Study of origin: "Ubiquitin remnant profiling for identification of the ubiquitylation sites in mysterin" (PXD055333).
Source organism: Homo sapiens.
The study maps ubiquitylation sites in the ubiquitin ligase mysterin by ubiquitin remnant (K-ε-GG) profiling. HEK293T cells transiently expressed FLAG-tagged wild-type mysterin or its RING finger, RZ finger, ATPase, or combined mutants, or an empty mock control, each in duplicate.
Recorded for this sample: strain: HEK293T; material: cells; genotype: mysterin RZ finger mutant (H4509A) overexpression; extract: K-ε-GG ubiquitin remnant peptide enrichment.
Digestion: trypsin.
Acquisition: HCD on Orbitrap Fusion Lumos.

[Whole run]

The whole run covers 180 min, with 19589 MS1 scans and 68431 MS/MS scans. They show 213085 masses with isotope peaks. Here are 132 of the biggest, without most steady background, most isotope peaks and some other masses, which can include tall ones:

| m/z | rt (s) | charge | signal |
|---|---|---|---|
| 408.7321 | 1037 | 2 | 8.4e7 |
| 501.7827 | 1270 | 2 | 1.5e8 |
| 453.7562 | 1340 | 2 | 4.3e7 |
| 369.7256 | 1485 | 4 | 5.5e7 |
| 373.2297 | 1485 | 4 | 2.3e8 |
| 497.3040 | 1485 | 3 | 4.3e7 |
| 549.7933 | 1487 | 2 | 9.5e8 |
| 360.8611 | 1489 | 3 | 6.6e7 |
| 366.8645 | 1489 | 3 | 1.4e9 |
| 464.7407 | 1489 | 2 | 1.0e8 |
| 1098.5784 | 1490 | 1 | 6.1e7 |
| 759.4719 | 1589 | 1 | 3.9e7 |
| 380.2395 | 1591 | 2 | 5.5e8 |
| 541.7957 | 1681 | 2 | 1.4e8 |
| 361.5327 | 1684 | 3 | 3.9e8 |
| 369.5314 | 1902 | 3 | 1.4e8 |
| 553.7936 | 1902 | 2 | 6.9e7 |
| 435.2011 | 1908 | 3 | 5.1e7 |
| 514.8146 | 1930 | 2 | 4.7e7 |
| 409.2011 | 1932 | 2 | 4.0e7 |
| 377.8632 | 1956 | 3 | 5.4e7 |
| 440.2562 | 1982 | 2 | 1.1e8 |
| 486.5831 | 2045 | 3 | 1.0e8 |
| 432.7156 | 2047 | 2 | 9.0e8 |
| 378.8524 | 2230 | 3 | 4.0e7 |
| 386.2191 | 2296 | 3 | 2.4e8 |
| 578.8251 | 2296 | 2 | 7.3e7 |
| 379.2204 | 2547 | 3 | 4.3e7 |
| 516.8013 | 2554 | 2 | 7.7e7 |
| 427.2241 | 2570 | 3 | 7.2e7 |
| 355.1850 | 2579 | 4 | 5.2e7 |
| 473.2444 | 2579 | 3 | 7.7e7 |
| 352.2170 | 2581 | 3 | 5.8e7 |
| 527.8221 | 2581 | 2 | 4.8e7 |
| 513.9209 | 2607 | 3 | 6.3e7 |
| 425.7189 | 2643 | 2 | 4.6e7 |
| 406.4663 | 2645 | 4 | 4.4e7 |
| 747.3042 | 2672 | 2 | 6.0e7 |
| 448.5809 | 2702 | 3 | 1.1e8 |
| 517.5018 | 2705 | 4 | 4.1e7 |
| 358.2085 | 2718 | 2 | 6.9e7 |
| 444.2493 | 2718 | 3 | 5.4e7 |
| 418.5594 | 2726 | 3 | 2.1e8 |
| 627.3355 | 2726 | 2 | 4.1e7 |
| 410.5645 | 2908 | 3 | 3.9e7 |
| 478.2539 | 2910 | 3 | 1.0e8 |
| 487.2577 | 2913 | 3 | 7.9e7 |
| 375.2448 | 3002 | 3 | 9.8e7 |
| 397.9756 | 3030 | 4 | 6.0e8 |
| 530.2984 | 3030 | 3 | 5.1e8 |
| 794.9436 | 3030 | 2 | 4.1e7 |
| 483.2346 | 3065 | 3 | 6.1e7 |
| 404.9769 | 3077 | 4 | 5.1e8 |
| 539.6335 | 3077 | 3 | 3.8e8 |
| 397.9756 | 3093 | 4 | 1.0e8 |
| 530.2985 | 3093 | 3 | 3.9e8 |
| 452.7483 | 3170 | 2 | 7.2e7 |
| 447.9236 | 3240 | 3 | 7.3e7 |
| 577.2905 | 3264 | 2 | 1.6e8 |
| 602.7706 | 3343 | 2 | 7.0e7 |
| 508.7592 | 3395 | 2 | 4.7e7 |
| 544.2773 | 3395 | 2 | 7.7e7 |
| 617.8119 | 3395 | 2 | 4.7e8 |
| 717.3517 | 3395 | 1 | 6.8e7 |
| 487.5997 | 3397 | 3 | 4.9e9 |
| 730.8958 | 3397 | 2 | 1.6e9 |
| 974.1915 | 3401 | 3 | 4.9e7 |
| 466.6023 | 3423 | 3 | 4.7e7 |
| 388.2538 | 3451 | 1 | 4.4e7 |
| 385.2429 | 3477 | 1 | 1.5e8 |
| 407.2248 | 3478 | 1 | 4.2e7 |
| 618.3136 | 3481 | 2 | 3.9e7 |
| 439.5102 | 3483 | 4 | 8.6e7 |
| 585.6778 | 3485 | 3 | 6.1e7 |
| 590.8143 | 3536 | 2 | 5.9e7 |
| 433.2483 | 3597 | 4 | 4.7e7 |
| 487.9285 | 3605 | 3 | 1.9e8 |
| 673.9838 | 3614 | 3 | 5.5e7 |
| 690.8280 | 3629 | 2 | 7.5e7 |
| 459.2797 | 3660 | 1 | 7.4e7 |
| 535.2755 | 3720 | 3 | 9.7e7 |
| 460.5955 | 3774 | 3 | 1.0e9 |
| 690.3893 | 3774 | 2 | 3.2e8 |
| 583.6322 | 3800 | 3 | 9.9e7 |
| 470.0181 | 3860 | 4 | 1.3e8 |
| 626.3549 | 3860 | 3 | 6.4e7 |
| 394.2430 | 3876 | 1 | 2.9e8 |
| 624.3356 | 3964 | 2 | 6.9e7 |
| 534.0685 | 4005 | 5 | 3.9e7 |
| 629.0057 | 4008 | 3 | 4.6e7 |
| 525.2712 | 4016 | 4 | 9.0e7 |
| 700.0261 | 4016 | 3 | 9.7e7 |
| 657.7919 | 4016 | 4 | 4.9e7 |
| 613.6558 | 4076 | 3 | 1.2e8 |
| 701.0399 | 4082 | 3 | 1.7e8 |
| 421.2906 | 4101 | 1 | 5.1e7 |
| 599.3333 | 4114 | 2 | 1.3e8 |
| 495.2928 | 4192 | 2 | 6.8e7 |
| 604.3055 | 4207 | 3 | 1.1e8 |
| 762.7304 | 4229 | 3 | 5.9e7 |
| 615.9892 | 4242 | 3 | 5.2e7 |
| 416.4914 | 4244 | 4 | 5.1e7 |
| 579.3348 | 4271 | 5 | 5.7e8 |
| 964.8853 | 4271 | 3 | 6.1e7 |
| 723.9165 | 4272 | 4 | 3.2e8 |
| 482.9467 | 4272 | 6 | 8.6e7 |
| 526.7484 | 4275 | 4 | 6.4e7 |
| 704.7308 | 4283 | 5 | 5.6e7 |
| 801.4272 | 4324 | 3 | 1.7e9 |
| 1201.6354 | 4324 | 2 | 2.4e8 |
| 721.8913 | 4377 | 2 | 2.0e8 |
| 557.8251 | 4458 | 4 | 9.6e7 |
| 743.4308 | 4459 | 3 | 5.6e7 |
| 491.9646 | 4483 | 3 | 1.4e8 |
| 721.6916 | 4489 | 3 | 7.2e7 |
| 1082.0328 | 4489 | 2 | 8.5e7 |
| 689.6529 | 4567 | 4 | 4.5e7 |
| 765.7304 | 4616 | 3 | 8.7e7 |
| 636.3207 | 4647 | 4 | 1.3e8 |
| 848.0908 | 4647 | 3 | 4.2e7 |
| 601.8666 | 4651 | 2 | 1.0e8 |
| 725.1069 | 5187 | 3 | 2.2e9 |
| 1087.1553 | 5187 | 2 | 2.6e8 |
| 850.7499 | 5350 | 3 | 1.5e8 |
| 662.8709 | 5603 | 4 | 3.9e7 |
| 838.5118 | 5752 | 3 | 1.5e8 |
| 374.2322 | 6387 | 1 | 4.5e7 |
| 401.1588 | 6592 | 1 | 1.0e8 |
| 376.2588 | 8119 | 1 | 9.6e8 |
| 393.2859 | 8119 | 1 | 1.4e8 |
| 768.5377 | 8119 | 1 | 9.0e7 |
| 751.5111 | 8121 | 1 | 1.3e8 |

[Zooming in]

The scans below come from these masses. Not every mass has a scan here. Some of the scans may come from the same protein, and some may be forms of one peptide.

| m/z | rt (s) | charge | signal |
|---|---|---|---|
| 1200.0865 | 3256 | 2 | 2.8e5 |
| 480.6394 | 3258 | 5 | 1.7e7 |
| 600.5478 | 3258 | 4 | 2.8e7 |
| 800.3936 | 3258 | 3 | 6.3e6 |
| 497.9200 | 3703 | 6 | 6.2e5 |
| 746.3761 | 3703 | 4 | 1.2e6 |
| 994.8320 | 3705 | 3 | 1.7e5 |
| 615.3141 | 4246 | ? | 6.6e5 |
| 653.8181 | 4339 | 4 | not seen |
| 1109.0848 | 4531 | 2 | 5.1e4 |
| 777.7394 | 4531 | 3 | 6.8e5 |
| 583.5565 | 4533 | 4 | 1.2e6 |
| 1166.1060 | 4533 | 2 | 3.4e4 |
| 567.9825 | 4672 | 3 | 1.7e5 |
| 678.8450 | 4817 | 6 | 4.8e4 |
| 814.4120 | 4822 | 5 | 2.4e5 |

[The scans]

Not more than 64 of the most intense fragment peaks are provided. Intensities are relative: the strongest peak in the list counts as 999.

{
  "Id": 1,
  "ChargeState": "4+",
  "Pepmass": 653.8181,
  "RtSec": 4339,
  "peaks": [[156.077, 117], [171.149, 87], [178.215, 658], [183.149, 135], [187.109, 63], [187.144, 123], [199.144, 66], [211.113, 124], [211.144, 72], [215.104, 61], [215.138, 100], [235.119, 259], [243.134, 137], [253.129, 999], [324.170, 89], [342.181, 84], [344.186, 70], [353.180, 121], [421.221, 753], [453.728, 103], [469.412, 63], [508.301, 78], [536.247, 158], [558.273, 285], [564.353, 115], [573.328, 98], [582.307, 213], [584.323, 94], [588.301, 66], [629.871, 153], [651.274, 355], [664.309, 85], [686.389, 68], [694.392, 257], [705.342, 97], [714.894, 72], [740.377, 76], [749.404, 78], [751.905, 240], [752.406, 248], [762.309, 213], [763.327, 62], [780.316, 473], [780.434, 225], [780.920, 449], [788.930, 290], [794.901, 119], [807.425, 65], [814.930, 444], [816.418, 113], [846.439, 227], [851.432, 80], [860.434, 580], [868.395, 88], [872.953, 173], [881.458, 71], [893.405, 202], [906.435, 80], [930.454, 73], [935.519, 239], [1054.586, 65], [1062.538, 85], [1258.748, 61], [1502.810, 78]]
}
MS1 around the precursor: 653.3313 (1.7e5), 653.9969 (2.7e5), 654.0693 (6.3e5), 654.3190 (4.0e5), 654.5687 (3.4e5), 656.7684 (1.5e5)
Annotated peaks: 156.08: y1 | 253.13: y2 | 324.17: y3 | 421.22: y4 | 211.11: y4++ | 536.25: y5 | 651.27: y6 | 780.32: y7 | 893.41: y8 | 342.18: b3 | 584.32: b4 | 935.52: b7 | 573.33: b9++ | 1258.75: b10 | 629.87: b10++ | 694.39: b11++ | 1502.81: b12 | 751.91: b12++ | 860.43: b14++ | 235.12: y2-H2O | 762.31: y7-H2O | 851.43: b14-H2O++ | 183.15: internal PL-CO | 187.14: internal TL-CO | 211.14: internal PL | 215.14: internal TL | 243.13: internal LE | 752.41: b12++ isotope
Top candidate: MPLK[+114.0429]TLHPLLEDGC[+57.0215]IEDDPAPH 0.99
Protein: E3 ubiquitin-protein ligase RNF213 (RNF213, Q63HN8)

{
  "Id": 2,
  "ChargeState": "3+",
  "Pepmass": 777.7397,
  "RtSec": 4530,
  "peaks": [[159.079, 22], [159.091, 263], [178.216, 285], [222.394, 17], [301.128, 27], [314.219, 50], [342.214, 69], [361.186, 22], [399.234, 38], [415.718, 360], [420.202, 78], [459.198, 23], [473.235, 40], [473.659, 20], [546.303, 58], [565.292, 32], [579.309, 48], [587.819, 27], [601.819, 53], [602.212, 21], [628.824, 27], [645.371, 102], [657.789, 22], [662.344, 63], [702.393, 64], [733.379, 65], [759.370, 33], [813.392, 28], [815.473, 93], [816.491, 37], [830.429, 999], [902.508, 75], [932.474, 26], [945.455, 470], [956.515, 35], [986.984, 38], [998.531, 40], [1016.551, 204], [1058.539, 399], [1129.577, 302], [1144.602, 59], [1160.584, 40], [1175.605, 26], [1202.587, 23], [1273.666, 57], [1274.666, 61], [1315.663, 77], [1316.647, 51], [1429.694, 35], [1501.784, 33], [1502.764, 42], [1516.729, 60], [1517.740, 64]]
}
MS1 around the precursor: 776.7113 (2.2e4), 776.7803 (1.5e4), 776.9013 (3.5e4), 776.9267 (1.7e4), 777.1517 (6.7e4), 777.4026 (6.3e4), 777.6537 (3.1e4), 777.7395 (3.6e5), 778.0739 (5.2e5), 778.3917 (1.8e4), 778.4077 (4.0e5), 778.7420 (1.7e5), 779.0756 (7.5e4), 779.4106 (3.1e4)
Annotated peaks: 420.20: y3 | 662.34: y4 | 733.38: y5 | 830.43: y6 | 415.72: y6++ | 945.46: y7 | 473.24: y7++ | 1058.54: y8 | 1129.58: y9 | 565.29: y9++ | 1315.66: y10 | 1429.69: y11 | 1516.73: y12 | 342.21: b2 | 399.23: b3 | 546.30: b4 | 645.37: b5 | 702.39: b6 | 815.47: b7 | 902.51: b8 | 1016.55: b9 | 601.82: b10++ | 1273.67: b11 | 1501.78: b13 | 956.52: b16++ | 986.98: y17-NH3++ | 628.82: b11-NH3++ | 314.22: a2 | 301.13: internal NW | 361.19: internal GFVG | 459.20: internal SNWA | 159.09: imm W | 1274.67: b11 isotope | 1517.74: y12 isotope
Top candidate: K[+114.0429]VGFVGISNWALDPAK[+114.0429]MNR 0.80 / none of these 0.20
Protein: E3 ubiquitin-protein ligase RNF213 (RNF213, Q63HN8), if the peptide is right

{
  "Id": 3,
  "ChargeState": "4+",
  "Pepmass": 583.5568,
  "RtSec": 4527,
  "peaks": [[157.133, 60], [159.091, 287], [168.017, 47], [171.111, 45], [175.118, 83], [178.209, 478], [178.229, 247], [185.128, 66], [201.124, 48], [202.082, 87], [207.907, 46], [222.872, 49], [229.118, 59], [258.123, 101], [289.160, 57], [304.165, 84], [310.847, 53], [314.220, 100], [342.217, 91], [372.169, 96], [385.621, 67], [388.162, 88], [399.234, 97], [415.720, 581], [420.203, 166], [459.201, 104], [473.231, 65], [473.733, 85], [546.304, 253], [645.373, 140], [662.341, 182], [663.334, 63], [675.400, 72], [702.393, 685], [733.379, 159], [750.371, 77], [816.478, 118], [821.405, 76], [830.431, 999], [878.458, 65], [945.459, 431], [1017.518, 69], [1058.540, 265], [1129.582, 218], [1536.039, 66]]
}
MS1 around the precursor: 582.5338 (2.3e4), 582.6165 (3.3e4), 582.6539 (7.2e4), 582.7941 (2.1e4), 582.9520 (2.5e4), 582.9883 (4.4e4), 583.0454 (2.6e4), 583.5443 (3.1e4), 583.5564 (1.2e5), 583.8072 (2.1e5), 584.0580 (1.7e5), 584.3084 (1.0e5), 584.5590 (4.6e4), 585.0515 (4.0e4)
Annotated peaks: 175.12: y1 | 289.16: y2 | 420.20: y3 | 662.34: y4 | 733.38: y5 | 830.43: y6 | 415.72: y6++ | 945.46: y7 | 473.23: y7++ | 1058.54: y8 | 1129.58: y9 | 342.22: b2 | 399.23: b3 | 546.30: b4 | 645.37: b5 | 702.39: b6 | 314.22: a2 | 157.13: internal AL-CO | 171.11: internal GI | 185.13: internal AL | 201.12: internal IS | 202.08: internal SN | 229.12: internal LD | 258.12: internal WA | 304.17: internal VGF | 372.17: internal NWA | 388.16: internal SNW | 459.20: internal SNWA | 159.09: imm W
Top candidate: K[+114.0429]VGFVGISNWALDPAK[+114.0429]MNR 0.90
Protein: E3 ubiquitin-protein ligase RNF213 (RNF213, Q63HN8)

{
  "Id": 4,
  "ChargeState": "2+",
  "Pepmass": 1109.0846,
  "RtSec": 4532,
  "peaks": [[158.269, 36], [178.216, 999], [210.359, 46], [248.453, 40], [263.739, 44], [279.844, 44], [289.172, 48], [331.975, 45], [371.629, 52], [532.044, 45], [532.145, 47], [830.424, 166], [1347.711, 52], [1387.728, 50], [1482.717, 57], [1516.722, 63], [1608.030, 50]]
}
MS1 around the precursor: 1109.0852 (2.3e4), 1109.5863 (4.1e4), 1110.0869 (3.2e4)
Annotated peaks: 830.42: y6 | 1516.72: y12 | 1387.73: b13
Top candidate: KVGFVGISNWALDPAK[+114.0429]MNR 0.60 / none of these 0.40
Protein: E3 ubiquitin-protein ligase RNF213 (RNF213, Q63HN8), if the peptide is right

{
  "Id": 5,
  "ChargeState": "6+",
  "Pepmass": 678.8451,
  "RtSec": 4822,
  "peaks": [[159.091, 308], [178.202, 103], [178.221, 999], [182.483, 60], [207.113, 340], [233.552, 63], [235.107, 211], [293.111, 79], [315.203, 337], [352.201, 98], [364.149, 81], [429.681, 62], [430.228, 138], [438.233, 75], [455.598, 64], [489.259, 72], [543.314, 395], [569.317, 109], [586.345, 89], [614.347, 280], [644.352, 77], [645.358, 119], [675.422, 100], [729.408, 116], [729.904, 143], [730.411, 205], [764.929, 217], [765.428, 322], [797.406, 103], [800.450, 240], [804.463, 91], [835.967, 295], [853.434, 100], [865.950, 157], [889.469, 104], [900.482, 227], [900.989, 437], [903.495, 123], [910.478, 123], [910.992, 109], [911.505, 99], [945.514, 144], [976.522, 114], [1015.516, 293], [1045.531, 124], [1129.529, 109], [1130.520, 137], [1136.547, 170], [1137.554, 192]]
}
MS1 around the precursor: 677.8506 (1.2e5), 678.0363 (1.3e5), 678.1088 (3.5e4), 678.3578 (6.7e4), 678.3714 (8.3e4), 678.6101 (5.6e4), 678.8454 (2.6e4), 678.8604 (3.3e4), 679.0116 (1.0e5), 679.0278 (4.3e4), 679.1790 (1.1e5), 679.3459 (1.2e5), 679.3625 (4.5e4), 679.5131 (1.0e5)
Annotated peaks: 315.20: y3 | 430.23: y4 | 543.31: y5 | 614.35: y6 | 352.20: b3 | 675.42: b6 | 804.46: b7 | 976.52: b9 | 1136.55: b10 | 159.09: imm W | 1137.55: b10 isotope
Top candidate: TLHPLLEDGC[+57.0215]IEDDPAPHK[+114.0429]K[+114.0429]VGFVGISNWALDPAK 0.25 / none of these 0.75
Protein: E3 ubiquitin-protein ligase RNF213 (RNF213, Q63HN8), if the peptide is right

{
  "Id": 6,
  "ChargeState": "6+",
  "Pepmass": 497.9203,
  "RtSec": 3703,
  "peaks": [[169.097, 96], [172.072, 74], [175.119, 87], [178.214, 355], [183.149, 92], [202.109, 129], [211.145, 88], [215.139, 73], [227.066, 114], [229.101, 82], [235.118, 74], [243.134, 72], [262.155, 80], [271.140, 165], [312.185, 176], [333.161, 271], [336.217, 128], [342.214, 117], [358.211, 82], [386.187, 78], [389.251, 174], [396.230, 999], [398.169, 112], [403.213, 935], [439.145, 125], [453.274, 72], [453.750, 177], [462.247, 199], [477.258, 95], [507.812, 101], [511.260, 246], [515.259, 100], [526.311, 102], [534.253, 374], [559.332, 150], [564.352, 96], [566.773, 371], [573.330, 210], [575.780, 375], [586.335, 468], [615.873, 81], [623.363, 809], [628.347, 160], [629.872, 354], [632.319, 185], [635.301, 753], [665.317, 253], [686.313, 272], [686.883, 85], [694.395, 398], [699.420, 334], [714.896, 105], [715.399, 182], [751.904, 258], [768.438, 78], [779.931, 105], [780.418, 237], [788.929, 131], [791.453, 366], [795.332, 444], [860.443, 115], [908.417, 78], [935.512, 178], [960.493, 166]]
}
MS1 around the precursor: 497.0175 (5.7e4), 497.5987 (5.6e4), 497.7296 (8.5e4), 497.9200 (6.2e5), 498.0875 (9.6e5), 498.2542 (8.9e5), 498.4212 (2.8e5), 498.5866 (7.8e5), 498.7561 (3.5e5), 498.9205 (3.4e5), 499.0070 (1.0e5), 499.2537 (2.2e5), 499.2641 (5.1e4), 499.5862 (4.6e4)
Annotated peaks: 389.25: y2 | 526.31: y3 | 623.36: y4 | 312.19: y4++ | 694.40: y5 | 791.45: y6 | 396.23: y6++ | 453.75: y7++ | 511.26: y8++ | 575.78: y9++ | 632.32: y10++ | 229.10: b2 | 935.51: b7 | 573.33: b9++ | 629.87: b10++ | 751.90: b12++ | 780.42: b13++ | 860.44: b14++ | 566.77: y9-H2O++ | 169.10: internal PA | 183.15: internal PL-CO | 211.15: internal PL | 215.14: internal TL | 235.12: internal HP | 243.13: internal LE | 403.21: internal PAPH | 453.27: internal PLLE
Top candidate: MPLK[+114.0429]TLHPLLEDGC[+57.0215]IEDDPAPHKK[+114.0429] 0.25 / MPLK[+114.0429]TLHPLLEDGC[+57.0215]IEDDPAPHK[+114.0429]K 0.20 / none of these 0.55
The fragments leave the site open.
Protein: E3 ubiquitin-protein ligase RNF213 (RNF213, Q63HN8), if the peptide is right

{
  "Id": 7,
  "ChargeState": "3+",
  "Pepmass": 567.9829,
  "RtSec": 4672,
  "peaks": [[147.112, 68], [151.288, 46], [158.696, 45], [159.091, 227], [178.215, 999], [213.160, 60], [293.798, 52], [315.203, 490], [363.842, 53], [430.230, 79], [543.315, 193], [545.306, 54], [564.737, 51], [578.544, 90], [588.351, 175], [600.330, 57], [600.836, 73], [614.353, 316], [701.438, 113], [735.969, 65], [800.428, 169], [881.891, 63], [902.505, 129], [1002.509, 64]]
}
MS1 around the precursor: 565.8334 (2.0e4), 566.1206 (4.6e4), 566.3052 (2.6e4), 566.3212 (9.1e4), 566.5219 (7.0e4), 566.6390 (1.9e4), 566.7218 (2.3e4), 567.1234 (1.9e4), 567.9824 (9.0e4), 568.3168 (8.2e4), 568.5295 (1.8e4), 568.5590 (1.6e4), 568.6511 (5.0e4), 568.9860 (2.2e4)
Annotated peaks: 147.11: y1 | 315.20: y3 | 430.23: y4 | 543.32: y5 | 614.35: y6 | 800.43: y7 | 588.35: b6 | 701.44: b7 | 902.51: b9 | 159.09: imm W
Top candidate: KVGFVGISNWALDPAK 0.99
Protein: E3 ubiquitin-protein ligase RNF213 (RNF213, Q63HN8)

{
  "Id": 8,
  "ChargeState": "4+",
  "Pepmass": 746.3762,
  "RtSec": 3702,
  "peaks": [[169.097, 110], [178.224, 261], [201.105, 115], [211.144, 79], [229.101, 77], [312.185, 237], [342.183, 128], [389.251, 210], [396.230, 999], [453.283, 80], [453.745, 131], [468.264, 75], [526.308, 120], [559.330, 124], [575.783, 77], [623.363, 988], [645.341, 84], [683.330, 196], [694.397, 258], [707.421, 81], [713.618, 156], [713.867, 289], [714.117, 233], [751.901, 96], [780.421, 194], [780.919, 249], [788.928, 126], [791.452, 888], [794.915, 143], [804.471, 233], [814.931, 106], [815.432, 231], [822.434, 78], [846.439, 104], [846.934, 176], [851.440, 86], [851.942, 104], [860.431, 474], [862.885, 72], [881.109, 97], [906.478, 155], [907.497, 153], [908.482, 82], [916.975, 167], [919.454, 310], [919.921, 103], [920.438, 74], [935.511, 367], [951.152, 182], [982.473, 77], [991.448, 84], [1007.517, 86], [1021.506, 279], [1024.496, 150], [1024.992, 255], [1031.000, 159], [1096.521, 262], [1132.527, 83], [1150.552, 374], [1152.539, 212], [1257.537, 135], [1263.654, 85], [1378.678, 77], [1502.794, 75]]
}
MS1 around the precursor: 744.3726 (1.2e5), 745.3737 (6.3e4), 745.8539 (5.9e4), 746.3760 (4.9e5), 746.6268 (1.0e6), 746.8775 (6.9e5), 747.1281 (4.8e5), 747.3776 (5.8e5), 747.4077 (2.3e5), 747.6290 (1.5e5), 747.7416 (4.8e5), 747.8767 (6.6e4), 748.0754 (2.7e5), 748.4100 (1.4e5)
Annotated peaks: 389.25: y2 | 526.31: y3 | 623.36: y4 | 312.19: y4++ | 694.40: y5 | 791.45: y6 | 396.23: y6++ | 906.48: y7 | 453.75: y7++ | 1021.51: y8 | 1150.55: y9 | 575.78: y9++ | 862.89: y14++ | 1024.50: y17++ | 683.33: y17+++ | 881.11: y21+++ | 951.15: y23+++ | 713.62: y23++++ | 229.10: b2 | 342.18: b3 | 935.51: b7 | 468.26: b7++ | 1502.79: b12 | 751.90: b12++ | 780.42: b13++ | 860.43: b14++ | 916.98: b15++ | 1096.52: b18++ | 1132.53: y9-H2O | 201.11: a2 | 169.10: internal PA | 211.14: internal PL | 453.28: internal PLK[+114.0429] | 804.47: internal PLK[+114.0429]TLH | 713.87: y23++++ isotope | 714.12: y23++++ 2nd isotope | 780.92: b13++ isotope | 1024.99: y17++ isotope
Top candidate: MPLK[+114.0429]TLHPLLEDGC[+57.0215]IEDDPAPHK[+114.0429]K 0.25 / none of these 0.75
Protein: E3 ubiquitin-protein ligase RNF213 (RNF213, Q63HN8), if the peptide is right

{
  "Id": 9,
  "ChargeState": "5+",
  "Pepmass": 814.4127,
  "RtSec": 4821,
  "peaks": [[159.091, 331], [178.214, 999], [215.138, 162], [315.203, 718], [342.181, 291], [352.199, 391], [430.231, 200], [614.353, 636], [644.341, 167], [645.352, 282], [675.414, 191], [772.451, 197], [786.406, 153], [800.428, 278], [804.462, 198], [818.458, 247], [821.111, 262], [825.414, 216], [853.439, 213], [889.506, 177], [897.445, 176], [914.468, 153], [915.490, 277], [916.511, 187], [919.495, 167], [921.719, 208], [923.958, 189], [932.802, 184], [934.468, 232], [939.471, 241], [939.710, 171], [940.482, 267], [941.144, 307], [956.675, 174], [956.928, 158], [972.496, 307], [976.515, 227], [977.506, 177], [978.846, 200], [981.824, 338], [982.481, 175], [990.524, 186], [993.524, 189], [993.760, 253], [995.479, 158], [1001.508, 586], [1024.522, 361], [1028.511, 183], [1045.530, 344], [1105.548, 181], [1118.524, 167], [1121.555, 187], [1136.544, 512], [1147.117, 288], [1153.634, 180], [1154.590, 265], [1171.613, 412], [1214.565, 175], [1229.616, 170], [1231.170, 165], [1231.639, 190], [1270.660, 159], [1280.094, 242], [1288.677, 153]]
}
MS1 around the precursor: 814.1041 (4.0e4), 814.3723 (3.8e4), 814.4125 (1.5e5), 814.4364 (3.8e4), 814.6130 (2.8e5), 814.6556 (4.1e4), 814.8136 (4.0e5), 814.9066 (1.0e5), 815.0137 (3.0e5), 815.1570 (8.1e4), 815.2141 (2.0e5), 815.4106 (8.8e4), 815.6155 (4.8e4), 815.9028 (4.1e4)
Annotated peaks: no ion series assigned
Top candidate: no reliable match

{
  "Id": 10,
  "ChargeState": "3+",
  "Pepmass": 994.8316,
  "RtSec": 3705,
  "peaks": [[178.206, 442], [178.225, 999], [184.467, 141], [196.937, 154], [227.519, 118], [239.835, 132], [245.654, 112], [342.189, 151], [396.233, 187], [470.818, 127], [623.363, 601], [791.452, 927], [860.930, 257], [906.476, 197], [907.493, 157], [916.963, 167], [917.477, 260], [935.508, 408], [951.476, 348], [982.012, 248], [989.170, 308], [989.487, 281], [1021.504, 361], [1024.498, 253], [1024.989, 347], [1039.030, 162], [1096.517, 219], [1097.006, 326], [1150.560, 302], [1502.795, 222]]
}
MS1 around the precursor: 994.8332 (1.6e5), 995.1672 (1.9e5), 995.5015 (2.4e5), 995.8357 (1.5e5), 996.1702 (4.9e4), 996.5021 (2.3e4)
Annotated peaks: no ion series assigned
Top candidate: no confident match

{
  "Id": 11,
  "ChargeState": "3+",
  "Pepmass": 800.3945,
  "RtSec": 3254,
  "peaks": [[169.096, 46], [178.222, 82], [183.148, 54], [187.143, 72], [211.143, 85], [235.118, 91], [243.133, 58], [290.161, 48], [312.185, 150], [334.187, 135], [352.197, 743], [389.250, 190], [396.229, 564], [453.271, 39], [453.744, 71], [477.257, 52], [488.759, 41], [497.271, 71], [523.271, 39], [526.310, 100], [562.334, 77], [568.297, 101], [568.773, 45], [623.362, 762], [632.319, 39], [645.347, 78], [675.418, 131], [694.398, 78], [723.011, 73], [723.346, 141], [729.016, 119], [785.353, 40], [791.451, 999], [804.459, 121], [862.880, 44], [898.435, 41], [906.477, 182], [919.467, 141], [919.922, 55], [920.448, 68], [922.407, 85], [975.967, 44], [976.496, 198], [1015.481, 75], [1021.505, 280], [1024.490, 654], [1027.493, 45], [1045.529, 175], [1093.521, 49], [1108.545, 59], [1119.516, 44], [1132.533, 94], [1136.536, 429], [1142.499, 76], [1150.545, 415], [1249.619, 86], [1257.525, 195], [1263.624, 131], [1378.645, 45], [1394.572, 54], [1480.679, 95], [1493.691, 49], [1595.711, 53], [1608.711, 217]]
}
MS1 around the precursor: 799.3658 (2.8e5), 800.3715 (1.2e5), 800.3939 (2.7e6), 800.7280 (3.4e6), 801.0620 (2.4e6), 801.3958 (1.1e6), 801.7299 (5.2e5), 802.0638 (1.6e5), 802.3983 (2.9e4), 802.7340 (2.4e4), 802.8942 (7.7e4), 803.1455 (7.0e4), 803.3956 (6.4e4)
Annotated peaks: 389.25: y2 | 526.31: y3 | 623.36: y4 | 312.19: y4++ | 694.40: y5 | 791.45: y6 | 396.23: y6++ | 906.48: y7 | 453.74: y7++ | 1021.51: y8 | 1150.55: y9 | 1263.62: y10 | 632.32: y10++ | 1480.68: y12 | 1595.71: y13 | 862.88: y14++ | 975.97: y16++ | 1024.49: y17++ | 729.02: y18+++ | 352.20: b3 | 562.33: b5 | 675.42: b6 | 804.46: b7 | 488.76: b9++ | 1136.54: b10 | 568.77: b10++ | 1249.62: b11 | 1493.69: b13 | 1608.71: b14 | 1132.53: y9-H2O | 1015.48: y17-H2O++ | 334.19: b3-H2O | 187.14: a2 | 1108.55: a10 | 169.10: internal PA | 183.15: internal PL-CO | 211.14: internal PL | 235.12: internal HP | 243.13: internal LE | 453.27: internal PLLE | 477.26: internal PHK[+114.0429] | 568.30: internal PLLED | 645.35: internal PAPHK[+114.0429]
Top candidate: TLHPLLEDGC[+57.0215]IEDDPAPHK[+114.0429]K 0.99
Protein: E3 ubiquitin-protein ligase RNF213 (RNF213, Q63HN8)

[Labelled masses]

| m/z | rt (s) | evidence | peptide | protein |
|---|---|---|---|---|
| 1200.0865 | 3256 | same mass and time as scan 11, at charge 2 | TLHPLLEDGC[+57.0215]IEDDPAPHK[+114.0429]K | RNF213 |
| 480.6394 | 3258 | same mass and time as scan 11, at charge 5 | TLHPLLEDGC[+57.0215]IEDDPAPHK[+114.0429]K | RNF213 |
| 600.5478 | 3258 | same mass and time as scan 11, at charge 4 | TLHPLLEDGC[+57.0215]IEDDPAPHK[+114.0429]K | RNF213 |
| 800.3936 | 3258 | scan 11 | TLHPLLEDGC[+57.0215]IEDDPAPHK[+114.0429]K | RNF213 |
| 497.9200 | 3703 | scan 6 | MPLK[+114.0429]TLHPLLEDGC[+57.0215]IEDDPAPHKK[+114.0429] (only a guess) | RNF213, if the peptide is right |
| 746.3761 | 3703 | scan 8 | MPLK[+114.0429]TLHPLLEDGC[+57.0215]IEDDPAPHK[+114.0429]K (only a guess) | RNF213, if the peptide is right |
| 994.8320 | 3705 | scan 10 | no label | - |
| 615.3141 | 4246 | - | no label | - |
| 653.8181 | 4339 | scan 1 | MPLK[+114.0429]TLHPLLEDGC[+57.0215]IEDDPAPH | RNF213 |
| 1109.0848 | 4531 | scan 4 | KVGFVGISNWALDPAK[+114.0429]MNR (uncertain) | RNF213, if the peptide is right |
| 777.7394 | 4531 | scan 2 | K[+114.0429]VGFVGISNWALDPAK[+114.0429]MNR (uncertain) | RNF213, if the peptide is right |
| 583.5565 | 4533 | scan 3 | K[+114.0429]VGFVGISNWALDPAK[+114.0429]MNR | RNF213 |
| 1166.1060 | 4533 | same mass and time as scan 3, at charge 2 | K[+114.0429]VGFVGISNWALDPAK[+114.0429]MNR | RNF213 |
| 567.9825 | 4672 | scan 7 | KVGFVGISNWALDPAK | RNF213 |
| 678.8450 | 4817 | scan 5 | TLHPLLEDGC[+57.0215]IEDDPAPHK[+114.0429]K[+114.0429]VGFVGISNWALDPAK (only a guess) | RNF213, if the peptide is right |
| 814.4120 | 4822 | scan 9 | no label | - |

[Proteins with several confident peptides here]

- Scans 1, 3, 7 and 11: 4 peptides of E3 ubiquitin-protein ligase RNF213 (RNF213, Q63HN8). These scans cover residues 2855-2896 of its 5207 residues. Scans 2, 4, 5, 6 and 8 may belong here too.